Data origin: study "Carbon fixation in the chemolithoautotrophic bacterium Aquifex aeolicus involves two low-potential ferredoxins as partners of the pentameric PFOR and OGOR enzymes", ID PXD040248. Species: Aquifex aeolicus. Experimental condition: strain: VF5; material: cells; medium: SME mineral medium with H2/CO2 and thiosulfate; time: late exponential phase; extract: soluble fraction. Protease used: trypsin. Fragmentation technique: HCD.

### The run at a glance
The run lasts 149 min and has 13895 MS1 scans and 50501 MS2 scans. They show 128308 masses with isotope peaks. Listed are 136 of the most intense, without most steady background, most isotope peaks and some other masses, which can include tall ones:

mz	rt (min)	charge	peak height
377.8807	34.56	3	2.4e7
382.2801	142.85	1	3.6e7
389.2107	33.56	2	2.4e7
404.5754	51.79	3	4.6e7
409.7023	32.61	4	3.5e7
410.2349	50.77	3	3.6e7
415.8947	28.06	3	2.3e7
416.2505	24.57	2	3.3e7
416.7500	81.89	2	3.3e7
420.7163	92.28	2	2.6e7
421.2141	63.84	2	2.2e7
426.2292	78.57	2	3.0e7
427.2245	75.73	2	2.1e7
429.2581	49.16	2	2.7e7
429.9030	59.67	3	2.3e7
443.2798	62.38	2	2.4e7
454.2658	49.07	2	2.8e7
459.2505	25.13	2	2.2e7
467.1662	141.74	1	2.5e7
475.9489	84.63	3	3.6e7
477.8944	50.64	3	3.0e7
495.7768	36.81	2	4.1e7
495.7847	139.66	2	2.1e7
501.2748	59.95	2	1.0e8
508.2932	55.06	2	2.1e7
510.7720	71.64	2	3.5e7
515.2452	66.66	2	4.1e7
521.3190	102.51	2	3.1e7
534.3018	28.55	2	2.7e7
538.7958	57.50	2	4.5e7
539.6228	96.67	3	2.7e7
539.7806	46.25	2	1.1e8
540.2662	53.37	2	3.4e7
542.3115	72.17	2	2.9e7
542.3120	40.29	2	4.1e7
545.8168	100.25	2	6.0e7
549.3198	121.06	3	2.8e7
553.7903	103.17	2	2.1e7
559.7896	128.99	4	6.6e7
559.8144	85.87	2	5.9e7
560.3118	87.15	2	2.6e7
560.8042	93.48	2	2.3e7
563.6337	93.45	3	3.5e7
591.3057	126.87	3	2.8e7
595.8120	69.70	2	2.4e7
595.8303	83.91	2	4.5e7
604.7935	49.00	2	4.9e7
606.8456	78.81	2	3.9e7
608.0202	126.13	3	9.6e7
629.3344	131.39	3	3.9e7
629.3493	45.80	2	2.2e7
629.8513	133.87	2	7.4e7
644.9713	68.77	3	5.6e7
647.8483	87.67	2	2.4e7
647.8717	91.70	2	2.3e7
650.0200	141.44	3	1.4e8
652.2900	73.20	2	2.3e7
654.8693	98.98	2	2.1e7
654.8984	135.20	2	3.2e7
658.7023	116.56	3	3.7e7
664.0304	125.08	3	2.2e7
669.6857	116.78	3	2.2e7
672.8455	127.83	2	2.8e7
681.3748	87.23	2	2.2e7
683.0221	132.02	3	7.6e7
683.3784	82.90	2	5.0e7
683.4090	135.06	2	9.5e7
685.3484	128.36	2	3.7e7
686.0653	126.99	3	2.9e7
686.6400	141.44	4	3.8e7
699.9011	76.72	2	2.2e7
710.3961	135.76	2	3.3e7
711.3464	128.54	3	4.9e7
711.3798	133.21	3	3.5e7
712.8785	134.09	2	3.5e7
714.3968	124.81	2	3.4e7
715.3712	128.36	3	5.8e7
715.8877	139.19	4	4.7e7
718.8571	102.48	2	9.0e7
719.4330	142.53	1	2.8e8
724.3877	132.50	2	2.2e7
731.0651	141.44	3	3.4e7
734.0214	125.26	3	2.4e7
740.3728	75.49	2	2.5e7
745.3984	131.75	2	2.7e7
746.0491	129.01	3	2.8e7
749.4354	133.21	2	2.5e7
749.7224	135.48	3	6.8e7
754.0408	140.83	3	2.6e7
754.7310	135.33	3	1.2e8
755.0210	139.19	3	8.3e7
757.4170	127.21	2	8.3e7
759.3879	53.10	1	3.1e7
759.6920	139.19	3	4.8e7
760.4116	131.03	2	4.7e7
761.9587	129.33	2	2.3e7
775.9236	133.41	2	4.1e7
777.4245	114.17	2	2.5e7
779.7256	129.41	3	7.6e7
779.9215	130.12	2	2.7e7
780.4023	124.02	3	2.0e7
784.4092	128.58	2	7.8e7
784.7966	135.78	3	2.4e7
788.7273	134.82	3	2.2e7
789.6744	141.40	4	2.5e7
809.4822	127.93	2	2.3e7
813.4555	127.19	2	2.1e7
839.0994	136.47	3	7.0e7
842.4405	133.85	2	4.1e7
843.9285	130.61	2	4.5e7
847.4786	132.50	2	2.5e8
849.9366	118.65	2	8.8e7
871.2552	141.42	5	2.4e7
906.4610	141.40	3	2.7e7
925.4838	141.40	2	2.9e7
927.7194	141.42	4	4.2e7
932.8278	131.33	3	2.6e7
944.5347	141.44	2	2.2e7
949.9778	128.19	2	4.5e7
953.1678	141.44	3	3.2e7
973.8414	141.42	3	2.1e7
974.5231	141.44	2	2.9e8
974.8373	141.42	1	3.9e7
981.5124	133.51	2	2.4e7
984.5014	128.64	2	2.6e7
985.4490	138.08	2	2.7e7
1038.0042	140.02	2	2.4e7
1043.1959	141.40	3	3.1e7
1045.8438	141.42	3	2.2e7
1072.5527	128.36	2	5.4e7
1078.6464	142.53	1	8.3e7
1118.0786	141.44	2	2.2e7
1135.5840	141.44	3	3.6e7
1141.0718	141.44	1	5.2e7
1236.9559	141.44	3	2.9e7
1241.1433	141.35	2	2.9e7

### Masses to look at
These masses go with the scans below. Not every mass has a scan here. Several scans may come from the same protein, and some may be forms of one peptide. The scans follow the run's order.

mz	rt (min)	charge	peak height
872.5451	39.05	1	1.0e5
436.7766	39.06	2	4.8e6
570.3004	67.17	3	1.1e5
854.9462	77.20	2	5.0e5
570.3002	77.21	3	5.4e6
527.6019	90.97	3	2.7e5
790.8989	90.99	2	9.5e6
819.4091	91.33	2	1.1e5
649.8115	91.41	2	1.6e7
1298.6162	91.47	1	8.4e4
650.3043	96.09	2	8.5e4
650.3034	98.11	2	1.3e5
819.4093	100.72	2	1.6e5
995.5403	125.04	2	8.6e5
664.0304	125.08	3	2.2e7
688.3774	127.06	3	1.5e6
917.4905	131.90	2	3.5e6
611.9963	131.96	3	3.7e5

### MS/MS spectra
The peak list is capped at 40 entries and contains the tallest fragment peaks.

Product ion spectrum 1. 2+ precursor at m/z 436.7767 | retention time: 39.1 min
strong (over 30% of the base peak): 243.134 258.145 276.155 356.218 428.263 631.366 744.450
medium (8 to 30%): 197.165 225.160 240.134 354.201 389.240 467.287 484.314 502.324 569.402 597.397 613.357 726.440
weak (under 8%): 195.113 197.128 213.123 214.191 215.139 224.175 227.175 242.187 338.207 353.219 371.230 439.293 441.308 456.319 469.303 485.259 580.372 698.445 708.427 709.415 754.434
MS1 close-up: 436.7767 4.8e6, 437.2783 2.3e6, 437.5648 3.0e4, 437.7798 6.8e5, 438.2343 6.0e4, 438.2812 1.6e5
What each peak is: a2+ = 214.191, internal LE-CO = 215.139, b2-H2O+ = 224.175, b2-NH3+ = 225.160, internal LI = 227.175, b2+ = 242.187, internal LE = 243.134, y2-H2O+ = 258.145, y2+ = 276.155, internal LEL-H2O = 338.207, b3-H2O+ = 353.219, b3-NH3+ = 354.201, internal LEL = 356.218, b3+ = 371.230, y3+ = 389.240, p-NH3++ = 428.263, a4+ = 456.319, b4-NH3+ = 467.287, internal LELI = 469.303, b4+ = 484.314, internal ELIE = 485.259, y4+ = 502.324, a5+ = 569.402, b5-NH3+ = 580.372, b5+ = 597.397, y5-H2O+ = 613.357, y5+ = 631.366, a6+ = 698.445, b6-H2O+ = 708.427, b6-NH3+ = 709.415, b6+ = 726.440, y6+ = 744.450
Peptide: KLELIEK
Probability correct: 99%
Source protein: Ferredoxin oxidoreductase gamma subunit (forG1, O67256)

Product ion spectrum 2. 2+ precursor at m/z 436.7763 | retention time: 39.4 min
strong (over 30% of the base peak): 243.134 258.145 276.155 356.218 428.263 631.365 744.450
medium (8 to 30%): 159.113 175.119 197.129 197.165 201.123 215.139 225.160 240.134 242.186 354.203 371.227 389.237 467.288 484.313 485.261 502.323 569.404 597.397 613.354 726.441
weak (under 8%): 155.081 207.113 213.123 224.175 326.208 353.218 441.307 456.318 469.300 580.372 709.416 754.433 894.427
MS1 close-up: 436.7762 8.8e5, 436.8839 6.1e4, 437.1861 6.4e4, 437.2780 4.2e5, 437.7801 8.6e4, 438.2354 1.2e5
Same precursor as scan 1 and at about the same time. Recurring here: that scan's b4+, b5+, b6+, y2+, y3+, y4+, y5+ and y6+.
What each peak is: internal LE-CO = 215.139, b2-H2O+ = 224.175, b2-NH3+ = 225.160, b2+ = 242.186, internal LE = 243.134, y2-H2O+ = 258.145, y2+ = 276.155, b3-H2O+ = 353.218, b3-NH3+ = 354.203, internal LEL = 356.218, b3+ = 371.227, y3+ = 389.237, p-NH3++ = 428.263, a4+ = 456.318, b4-NH3+ = 467.288, internal LELI = 469.300, b4+ = 484.313, internal ELIE = 485.261, y4+ = 502.323, a5+ = 569.404, b5-NH3+ = 580.372, b5+ = 597.397, y5-H2O+ = 613.354, y5+ = 631.365, b6-NH3+ = 709.416, b6+ = 726.441, y6+ = 744.450
Peptide: KLELIEK
Probability correct: 99%
Source protein: Ferredoxin oxidoreductase gamma subunit (forG1, O67256)

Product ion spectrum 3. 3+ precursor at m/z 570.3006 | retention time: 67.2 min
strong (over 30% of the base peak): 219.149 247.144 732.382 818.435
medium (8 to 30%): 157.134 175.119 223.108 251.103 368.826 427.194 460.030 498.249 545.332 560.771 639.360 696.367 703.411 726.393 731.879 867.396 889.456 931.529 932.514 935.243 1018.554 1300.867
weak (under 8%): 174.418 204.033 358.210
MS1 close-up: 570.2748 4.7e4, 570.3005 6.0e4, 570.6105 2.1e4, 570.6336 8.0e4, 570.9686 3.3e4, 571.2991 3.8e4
What each peak is: a2+ = 219.149, b2+ = 247.144, y14++ = 696.367, y6+ = 703.411, y15++ = 731.879, y15++ 13C = 732.382, y7+ = 818.435, y8+ = 931.529, y9+ = 1018.554
Peptide: FVASGGTASLDSAIERK
Probability correct: 90%
Source protein: Ferredoxin oxidoreductase gamma subunit (forG1, O67256)

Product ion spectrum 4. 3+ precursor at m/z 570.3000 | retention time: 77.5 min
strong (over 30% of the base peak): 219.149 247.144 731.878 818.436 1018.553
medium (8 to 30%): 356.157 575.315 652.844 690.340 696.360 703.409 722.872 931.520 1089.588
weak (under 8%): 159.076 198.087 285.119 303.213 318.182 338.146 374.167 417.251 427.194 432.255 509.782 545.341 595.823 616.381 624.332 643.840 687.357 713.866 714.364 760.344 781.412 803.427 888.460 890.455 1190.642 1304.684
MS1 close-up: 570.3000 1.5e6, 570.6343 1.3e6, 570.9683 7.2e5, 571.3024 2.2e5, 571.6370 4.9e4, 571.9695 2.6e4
Same precursor as scan 3, but 10 min later. Shared peaks include that scan's b2+, y6+, y7+, y8+, y9+, y14++ and y15++.
What each peak is: internal AS = 159.076, a2+ = 219.149, b2+ = 247.144, y2+ = 303.213, b3+ = 318.182, y3+ = 432.255, y9++ = 509.782, y4+ = 545.341, y11++ = 595.823, y5+ = 616.381, y12++ = 624.332, y13-H2O++ = 643.840, y13++ = 652.844, y14-H2O++ = 687.357, y14++ = 696.360, y6+ = 703.409, y15-H2O++ = 722.872, y15++ = 731.878, y16++ = 781.412, y7+ = 818.436, y8+ = 931.520, y9+ = 1018.553, y10+ = 1089.588, y11+ = 1190.642, y13+ = 1304.684
Peptide: FVASGGTASLDSAIERK
Probability correct: 99%
Source protein: Ferredoxin oxidoreductase gamma subunit (forG1, O67256)

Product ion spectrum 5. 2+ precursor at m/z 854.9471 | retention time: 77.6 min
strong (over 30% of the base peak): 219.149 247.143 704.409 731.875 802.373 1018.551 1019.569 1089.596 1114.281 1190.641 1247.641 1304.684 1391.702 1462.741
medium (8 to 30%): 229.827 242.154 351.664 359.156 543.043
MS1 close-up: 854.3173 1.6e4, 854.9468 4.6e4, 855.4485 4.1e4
The same neutral mass as scan 3, at another charge, but 10 min later. Recurring here: that scan's b2+, y9+ and y15++.
What each peak is: a2+ = 219.149, b2+ = 247.143, y15++ = 731.875, y9+ = 1018.551, y10+ = 1089.596, y11+ = 1190.641, y12+ = 1247.641, y13+ = 1304.684, y14+ = 1391.702, y15+ = 1462.741
Peptide: FVASGGTASLDSAIERK
Probability correct: 90%
Source protein: Ferredoxin oxidoreductase gamma subunit (forG1, O67256)

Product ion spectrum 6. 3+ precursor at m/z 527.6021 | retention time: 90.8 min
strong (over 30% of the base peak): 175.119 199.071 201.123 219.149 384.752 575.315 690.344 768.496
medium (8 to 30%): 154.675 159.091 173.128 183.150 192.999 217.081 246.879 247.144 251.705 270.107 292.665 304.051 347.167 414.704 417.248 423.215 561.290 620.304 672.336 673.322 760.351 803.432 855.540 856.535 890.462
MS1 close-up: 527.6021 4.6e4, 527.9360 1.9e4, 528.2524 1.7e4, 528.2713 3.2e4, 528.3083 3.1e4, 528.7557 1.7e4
Compared with scan 4, this peptide measures about 128.09 Da lighter. The peaks in common include scan 4's b2+. Moved by the same mass: that scan's y2+ to 175.119 (y1+ here), y4+ to 417.248 (y3+ here), y6+ to 575.315 (y5+ here), y7+ to 690.344 (y6+ here), y8+ to 803.432 (y7+ here).
What each peak is: internal SL-CO = 173.128, y1+ = 175.119, internal SL = 201.123, a2+ = 219.149, b2+ = 247.144, y3+ = 417.248, y5+ = 575.315, b7+ = 620.304, y6-H2O+ = 672.336, b8-H2O+ = 673.322, y6+ = 690.344, b9-H2O+ = 760.351, y7+ = 803.432, y8+ = 890.462
Peptide: FVASGGTASLDSAIER
Probability correct: 99%
Source protein: Ferredoxin oxidoreductase gamma subunit (forG1, O67256)

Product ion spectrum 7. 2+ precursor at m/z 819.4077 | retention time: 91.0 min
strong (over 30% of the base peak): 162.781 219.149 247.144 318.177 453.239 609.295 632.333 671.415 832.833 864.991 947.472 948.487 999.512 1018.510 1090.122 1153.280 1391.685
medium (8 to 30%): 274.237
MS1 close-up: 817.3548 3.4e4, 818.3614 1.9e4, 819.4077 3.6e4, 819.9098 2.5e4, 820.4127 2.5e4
What each peak is: a2+ = 219.149, b2+ = 247.144, b3+ = 318.177, y5+ = 632.333, y8+ = 947.472, y9+ = 1018.510, y14+ = 1391.685
Peptide: FVASGGTASLDSAIE[Carbamidomethyl]R
Probability correct: 35%
Other contenders: another sequence or form - 65%
Source protein: Ferredoxin oxidoreductase gamma subunit (forG1, O67256), if the peptide is right

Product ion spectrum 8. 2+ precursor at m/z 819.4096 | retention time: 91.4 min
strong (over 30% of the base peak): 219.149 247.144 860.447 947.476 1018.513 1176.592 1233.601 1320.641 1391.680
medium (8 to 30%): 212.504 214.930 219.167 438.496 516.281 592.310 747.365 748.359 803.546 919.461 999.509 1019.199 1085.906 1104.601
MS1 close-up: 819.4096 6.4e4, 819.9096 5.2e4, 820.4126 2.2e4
What each peak is: a2+ = 219.149, b2+ = 247.144, y6+ = 747.365, y7+ = 860.447, y8+ = 947.476, y9+ = 1018.513, y11+ = 1176.592, y12+ = 1233.601, y13+ = 1320.641, y14+ = 1391.680
Peptide: FVASGGTASLD[Carbamidomethyl]SAIER
Probability correct: 45%
Other contenders: FVASGGTASLDSAIE[Carbamidomethyl]R - 25%; another sequence or form - 30%
Source protein: Ferredoxin oxidoreductase gamma subunit (forG1, O67256), if the peptide is right

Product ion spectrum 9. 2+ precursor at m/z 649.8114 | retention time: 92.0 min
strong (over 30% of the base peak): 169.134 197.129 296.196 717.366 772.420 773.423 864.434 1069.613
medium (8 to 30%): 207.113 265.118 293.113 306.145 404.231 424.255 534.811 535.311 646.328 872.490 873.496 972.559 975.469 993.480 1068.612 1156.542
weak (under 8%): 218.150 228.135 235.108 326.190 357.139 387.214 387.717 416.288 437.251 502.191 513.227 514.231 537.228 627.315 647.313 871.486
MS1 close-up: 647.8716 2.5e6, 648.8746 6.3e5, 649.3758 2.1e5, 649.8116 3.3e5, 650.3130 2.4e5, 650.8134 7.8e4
What each peak is: y2+ = 218.150, b3+ = 306.145, y3+ = 404.231, y5+ = 646.328, y6+ = 717.366, y7+ = 864.434, y8-H2O+ = 975.469, y8+ = 993.480, y9+ = 1156.542
Peptide: AAYEFANQWAK
Probability correct: 99%
Source protein: Ferredoxin oxidoreductase gamma subunit (forG1, O67256)

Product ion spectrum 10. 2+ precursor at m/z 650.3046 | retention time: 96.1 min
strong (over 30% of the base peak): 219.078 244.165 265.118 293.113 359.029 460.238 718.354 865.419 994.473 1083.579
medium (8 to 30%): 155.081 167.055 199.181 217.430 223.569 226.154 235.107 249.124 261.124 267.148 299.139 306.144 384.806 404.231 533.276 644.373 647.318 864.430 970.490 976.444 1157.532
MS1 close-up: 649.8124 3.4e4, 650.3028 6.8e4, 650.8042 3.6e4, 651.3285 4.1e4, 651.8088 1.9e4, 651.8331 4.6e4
Against scan 9, the neutral mass is about 0.99 Da heavier. Shared peaks include scan 9's b3+ and y3+. Moved by the same mass: that scan's y5+ to 647.318, y6+ to 718.354, y7+ to 865.419, y8+ to 994.473, y9+ to 1157.532.
What each peak is: b3+ = 306.144, y3+ = 404.231, y4+ = 533.276, y5+ = 647.318, y6+ = 718.354, y7+ = 865.419, y8-H2O+ = 976.444, y8+ = 994.473, y9+ = 1157.532
Peptide: AAYEFANQ[Deamidated]WAK
Probability correct: 70%
Other contenders: AAYEFAN[Deamidated]QWAK - 30%
Source protein: Ferredoxin oxidoreductase gamma subunit (forG1, O67256)

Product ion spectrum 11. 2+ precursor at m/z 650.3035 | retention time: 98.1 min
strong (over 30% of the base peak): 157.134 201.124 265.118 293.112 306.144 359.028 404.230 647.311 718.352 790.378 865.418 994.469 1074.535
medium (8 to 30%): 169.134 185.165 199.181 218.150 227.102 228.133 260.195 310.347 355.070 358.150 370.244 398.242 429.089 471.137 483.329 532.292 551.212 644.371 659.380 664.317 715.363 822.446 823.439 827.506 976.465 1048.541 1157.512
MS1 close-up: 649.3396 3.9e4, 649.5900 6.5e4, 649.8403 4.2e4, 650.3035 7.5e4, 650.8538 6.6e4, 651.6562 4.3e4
Against scan 9, the neutral mass is about 0.98 Da heavier. Recurring here: that scan's b3+, y2+ and y3+. Shifted by that mass: that scan's y5+ to 647.311, y6+ to 718.352, y7+ to 865.418, y8+ to 994.469, y9+ to 1157.512.
What each peak is: y2-NH3+ = 201.124, y2+ = 218.150, b3+ = 306.144, y3+ = 404.230, y4+ = 532.292, y5+ = 647.311, y6+ = 718.352, y7+ = 865.418, y8+ = 994.469, y9+ = 1157.512
Peptide: AAYEFAN[Deamidated]QWAK
Probability correct: 95%
Source protein: Ferredoxin oxidoreductase gamma subunit (forG1, O67256)

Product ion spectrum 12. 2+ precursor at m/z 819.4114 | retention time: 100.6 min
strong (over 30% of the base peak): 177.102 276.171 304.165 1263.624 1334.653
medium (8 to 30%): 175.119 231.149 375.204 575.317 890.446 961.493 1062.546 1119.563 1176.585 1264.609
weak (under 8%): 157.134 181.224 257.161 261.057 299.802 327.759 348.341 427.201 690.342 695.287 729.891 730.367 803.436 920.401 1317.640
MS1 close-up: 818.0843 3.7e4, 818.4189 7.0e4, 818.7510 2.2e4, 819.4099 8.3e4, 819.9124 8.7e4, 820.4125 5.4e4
Relative to scan 6, this peptide measures about 57.02 Da heavier. Recurring here: that scan's y1+, y5+, y6+, y7+ and y8+. Shifted by that mass: that scan's b2+ to 304.165.
What each peak is: y1+ = 175.119, a1+ = 177.102, a2+ = 276.171, b2+ = 304.165, b3+ = 375.204, y5+ = 575.317, y6+ = 690.342, y7+ = 803.436, y8+ = 890.446, y9+ = 961.493, y10+ = 1062.546, y11+ = 1119.563, y12+ = 1176.585, y13+ = 1263.624, y14-NH3+ = 1317.640, b14+ = 1334.653
Peptide: [Carbamidomethyl]-FVASGGTASLDSAIER
Probability correct: 70%
Other contenders: another sequence or form - 30%
Source protein: Ferredoxin oxidoreductase gamma subunit (forG1, O67256), if the peptide is right

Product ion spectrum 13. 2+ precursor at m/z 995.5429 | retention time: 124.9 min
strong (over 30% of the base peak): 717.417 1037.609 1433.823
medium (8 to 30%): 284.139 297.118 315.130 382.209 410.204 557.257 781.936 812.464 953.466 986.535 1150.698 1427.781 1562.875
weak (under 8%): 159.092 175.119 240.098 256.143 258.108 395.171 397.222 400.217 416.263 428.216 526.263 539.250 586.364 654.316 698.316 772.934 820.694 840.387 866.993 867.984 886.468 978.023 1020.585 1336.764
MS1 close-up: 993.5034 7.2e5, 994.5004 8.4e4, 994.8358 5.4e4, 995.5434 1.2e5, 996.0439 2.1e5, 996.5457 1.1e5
What each peak is: imm W = 159.092, y1+ = 175.119, b2-H2O+ = 240.098, internal PW-CO = 256.143, b2+ = 258.108, internal PW = 284.139, b3-H2O+ = 297.118, b3+ = 315.130, internal PWL = 397.222, a4+ = 400.217, b4-H2O+ = 410.204, y3+ = 416.263, b4+ = 428.216, internal IEPW = 526.263, b5-H2O+ = 539.250, b5+ = 557.257, y5+ = 586.364, b6+ = 654.316, y12++ = 717.417, y13-H2O++ = 772.934, y13++ = 781.936, y7+ = 812.464, b7+ = 840.387, y15++ = 866.993, b8+ = 953.466, p-H2O++ = 986.535, y9-NH3+ = 1020.585, y9+ = 1037.609, y10+ = 1150.698, y11+ = 1336.764, y12+ = 1433.823, y13+ = 1562.875
Peptide: EQGIEPWLPKPEAVLQR
Probability correct: 99%
Source protein: Ferredoxin oxidoreductase gamma subunit (forG1, O67256)

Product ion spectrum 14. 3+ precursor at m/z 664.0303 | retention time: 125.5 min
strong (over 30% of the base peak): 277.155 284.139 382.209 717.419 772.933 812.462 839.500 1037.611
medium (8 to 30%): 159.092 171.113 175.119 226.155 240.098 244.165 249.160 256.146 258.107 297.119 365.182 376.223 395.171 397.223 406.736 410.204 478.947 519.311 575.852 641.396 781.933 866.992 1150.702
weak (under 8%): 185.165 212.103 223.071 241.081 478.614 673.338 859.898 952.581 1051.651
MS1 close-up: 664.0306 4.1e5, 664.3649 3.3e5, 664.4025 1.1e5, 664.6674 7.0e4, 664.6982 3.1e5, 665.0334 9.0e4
The same neutral mass as scan 13, in a different charge state. Shared peaks include scan 13's b2+, y1+, y7+, y9+, y10+, y12++, y13++ and y15++.
What each peak is: imm W = 159.092, internal GI = 171.113, y1+ = 175.119, internal PK = 226.155, b2-H2O+ = 240.098, b2-NH3+ = 241.081, internal PW-CO = 256.146, b2+ = 258.107, internal PW = 284.139, b3-H2O+ = 297.119, internal PWL = 397.223, y7++ = 406.736, b4-H2O+ = 410.204, y9++ = 519.311, y10++ = 575.852, y12++ = 717.419, y13-H2O++ = 772.933, y13++ = 781.933, y7+ = 812.462, y15++ = 866.992, y9+ = 1037.611, y10+ = 1150.702
Peptide: EQGIEPWLPKPEAVLQR
Probability correct: 90%
Source protein: Ferredoxin oxidoreductase gamma subunit (forG1, O67256)

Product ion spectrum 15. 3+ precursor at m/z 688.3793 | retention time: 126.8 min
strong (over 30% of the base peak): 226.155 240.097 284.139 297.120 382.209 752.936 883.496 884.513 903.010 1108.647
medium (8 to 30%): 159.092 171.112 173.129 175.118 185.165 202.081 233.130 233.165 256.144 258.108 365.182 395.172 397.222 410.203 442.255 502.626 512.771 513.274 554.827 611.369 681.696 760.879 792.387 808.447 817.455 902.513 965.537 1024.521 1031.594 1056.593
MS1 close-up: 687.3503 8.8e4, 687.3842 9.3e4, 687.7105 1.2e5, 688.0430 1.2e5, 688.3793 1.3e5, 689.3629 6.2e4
What each peak is: imm W = 159.092, internal GI = 171.112, internal PK = 226.155, b2-H2O+ = 240.097, internal PW-CO = 256.144, b2+ = 258.108, internal PW = 284.139, b3-H2O+ = 297.120, internal PWL = 397.222, b4-H2O+ = 410.203, y8++ = 442.255, y10++ = 554.827, y11++ = 611.369, y13++ = 752.936, y14-H2O++ = 808.447, y14++ = 817.455, y8+ = 883.496, y16++ = 902.513, y16++ 13C = 903.010, y10+ = 1108.647
Peptide: EQGIEPWLPKPEAVLQRA as its M+2 isotope
Probability correct: 90%
Source protein: Ferredoxin oxidoreductase gamma subunit (forG1, O67256)

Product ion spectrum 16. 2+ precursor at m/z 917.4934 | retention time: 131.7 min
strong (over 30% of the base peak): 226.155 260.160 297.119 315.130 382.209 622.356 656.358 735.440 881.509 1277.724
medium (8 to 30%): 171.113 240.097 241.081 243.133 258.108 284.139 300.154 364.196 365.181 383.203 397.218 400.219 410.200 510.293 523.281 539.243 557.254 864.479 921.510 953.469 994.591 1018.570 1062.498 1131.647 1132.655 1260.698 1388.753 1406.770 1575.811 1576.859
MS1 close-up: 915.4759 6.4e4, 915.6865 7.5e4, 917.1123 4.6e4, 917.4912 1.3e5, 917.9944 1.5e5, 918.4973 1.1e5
Relative to scan 14, this peptide measures about 156.10 Da lighter. The peaks in common include that scan's b2+. Moved by the same mass: scan 14's y7+ to 656.358 (y6+ here), y9+ to 881.509 (y8+ here), y10+ to 994.591 (y9+ here).
What each peak is: internal GI = 171.113, internal PK = 226.155, b2-H2O+ = 240.097, b2-NH3+ = 241.081, y2-NH3+ = 243.133, b2+ = 258.108, y2+ = 260.160, internal PW = 284.139, b3-H2O+ = 297.119, internal GIE = 300.154, b3+ = 315.130, b4-H2O+ = 410.200, internal PEAVL = 510.293, b5-H2O+ = 539.243, b5+ = 557.254, internal PKPEAV = 622.356, y6+ = 656.358, y8-NH3+ = 864.479, y8+ = 881.509, b8+ = 953.469, y9+ = 994.591, y11-NH3+ = 1260.698, y11+ = 1277.724, y12-H2O+ = 1388.753, y12+ = 1406.770, y14+ = 1576.859
Peptide: EQGIEPWLPKPEAVLQ
Probability correct: 99%
Source protein: Ferredoxin oxidoreductase gamma subunit (forG1, O67256)

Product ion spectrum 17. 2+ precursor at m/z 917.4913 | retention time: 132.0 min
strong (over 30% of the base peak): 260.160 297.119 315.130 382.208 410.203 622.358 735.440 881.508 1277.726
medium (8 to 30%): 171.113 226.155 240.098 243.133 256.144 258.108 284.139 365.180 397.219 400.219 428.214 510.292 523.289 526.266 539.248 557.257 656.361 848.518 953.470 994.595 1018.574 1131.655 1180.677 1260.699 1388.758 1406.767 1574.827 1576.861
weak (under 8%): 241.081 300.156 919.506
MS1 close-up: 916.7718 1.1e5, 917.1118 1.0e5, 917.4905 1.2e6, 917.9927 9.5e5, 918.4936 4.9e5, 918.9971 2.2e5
Same precursor as scan 16 and at about the same time. Shared peaks include that scan's b8+, y2+, y6+, y8+, y9+, y11+, y12+ and y14+.
What each peak is: internal GI = 171.113, internal PK = 226.155, b2-H2O+ = 240.098, b2-NH3+ = 241.081, y2-NH3+ = 243.133, internal PW-CO = 256.144, b2+ = 258.108, y2+ = 260.160, internal PW = 284.139, b3-H2O+ = 297.119, internal GIE = 300.156, b3+ = 315.130, a4+ = 400.219, b4-H2O+ = 410.203, b4+ = 428.214, internal PEAVL = 510.292, internal PKPEA = 523.289, internal IEPW = 526.266, b5-H2O+ = 539.248, b5+ = 557.257, internal PKPEAV = 622.358, y6+ = 656.361, y8+ = 881.508, b8+ = 953.470, y9+ = 994.595, y10+ = 1180.677, y11-NH3+ = 1260.699, y11+ = 1277.726, y12-H2O+ = 1388.758, y12+ = 1406.767, b14+ = 1574.827, y14+ = 1576.861
Peptide: EQGIEPWLPKPEAVLQ
Probability correct: 99%
Source protein: Ferredoxin oxidoreductase gamma subunit (forG1, O67256)

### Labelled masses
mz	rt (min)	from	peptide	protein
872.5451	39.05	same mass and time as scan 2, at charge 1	KLELIEK	forG1
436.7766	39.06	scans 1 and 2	KLELIEK	forG1
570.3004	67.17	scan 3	FVASGGTASLDSAIERK	forG1
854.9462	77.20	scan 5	FVASGGTASLDSAIERK	forG1
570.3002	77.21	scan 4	FVASGGTASLDSAIERK	forG1
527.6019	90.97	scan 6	FVASGGTASLDSAIER	forG1
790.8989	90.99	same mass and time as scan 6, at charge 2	FVASGGTASLDSAIER	forG1
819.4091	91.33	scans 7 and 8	FVASGGTASLD[Carbamidomethyl]SAIER (only a guess)	forG1, if the peptide is right
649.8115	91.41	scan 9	AAYEFANQWAK	forG1
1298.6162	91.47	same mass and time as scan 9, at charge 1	AAYEFANQWAK	forG1
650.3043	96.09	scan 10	AAYEFANQ[Deamidated]WAK (site uncertain)	forG1
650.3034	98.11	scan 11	AAYEFAN[Deamidated]QWAK	forG1
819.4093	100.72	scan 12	[Carbamidomethyl]-FVASGGTASLDSAIER (uncertain)	forG1, if the peptide is right
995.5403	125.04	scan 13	EQGIEPWLPKPEAVLQR	forG1
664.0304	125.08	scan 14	EQGIEPWLPKPEAVLQR	forG1
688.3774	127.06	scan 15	EQGIEPWLPKPEAVLQRA as its M+2 isotope	forG1
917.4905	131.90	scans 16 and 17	EQGIEPWLPKPEAVLQ	forG1
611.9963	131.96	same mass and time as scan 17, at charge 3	EQGIEPWLPKPEAVLQ	forG1

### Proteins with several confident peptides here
- Scans 1, 2, 3, 4, 5, 6, 9, 10, 11, 13, 14, 15, 16 and 17: 7 peptides of Ferredoxin oxidoreductase gamma subunit (forG1, O67256). These scans cover residues 180-196, 200-206 and 213-241 of its 241 residues. Scans 7, 8 and 12 may belong here too.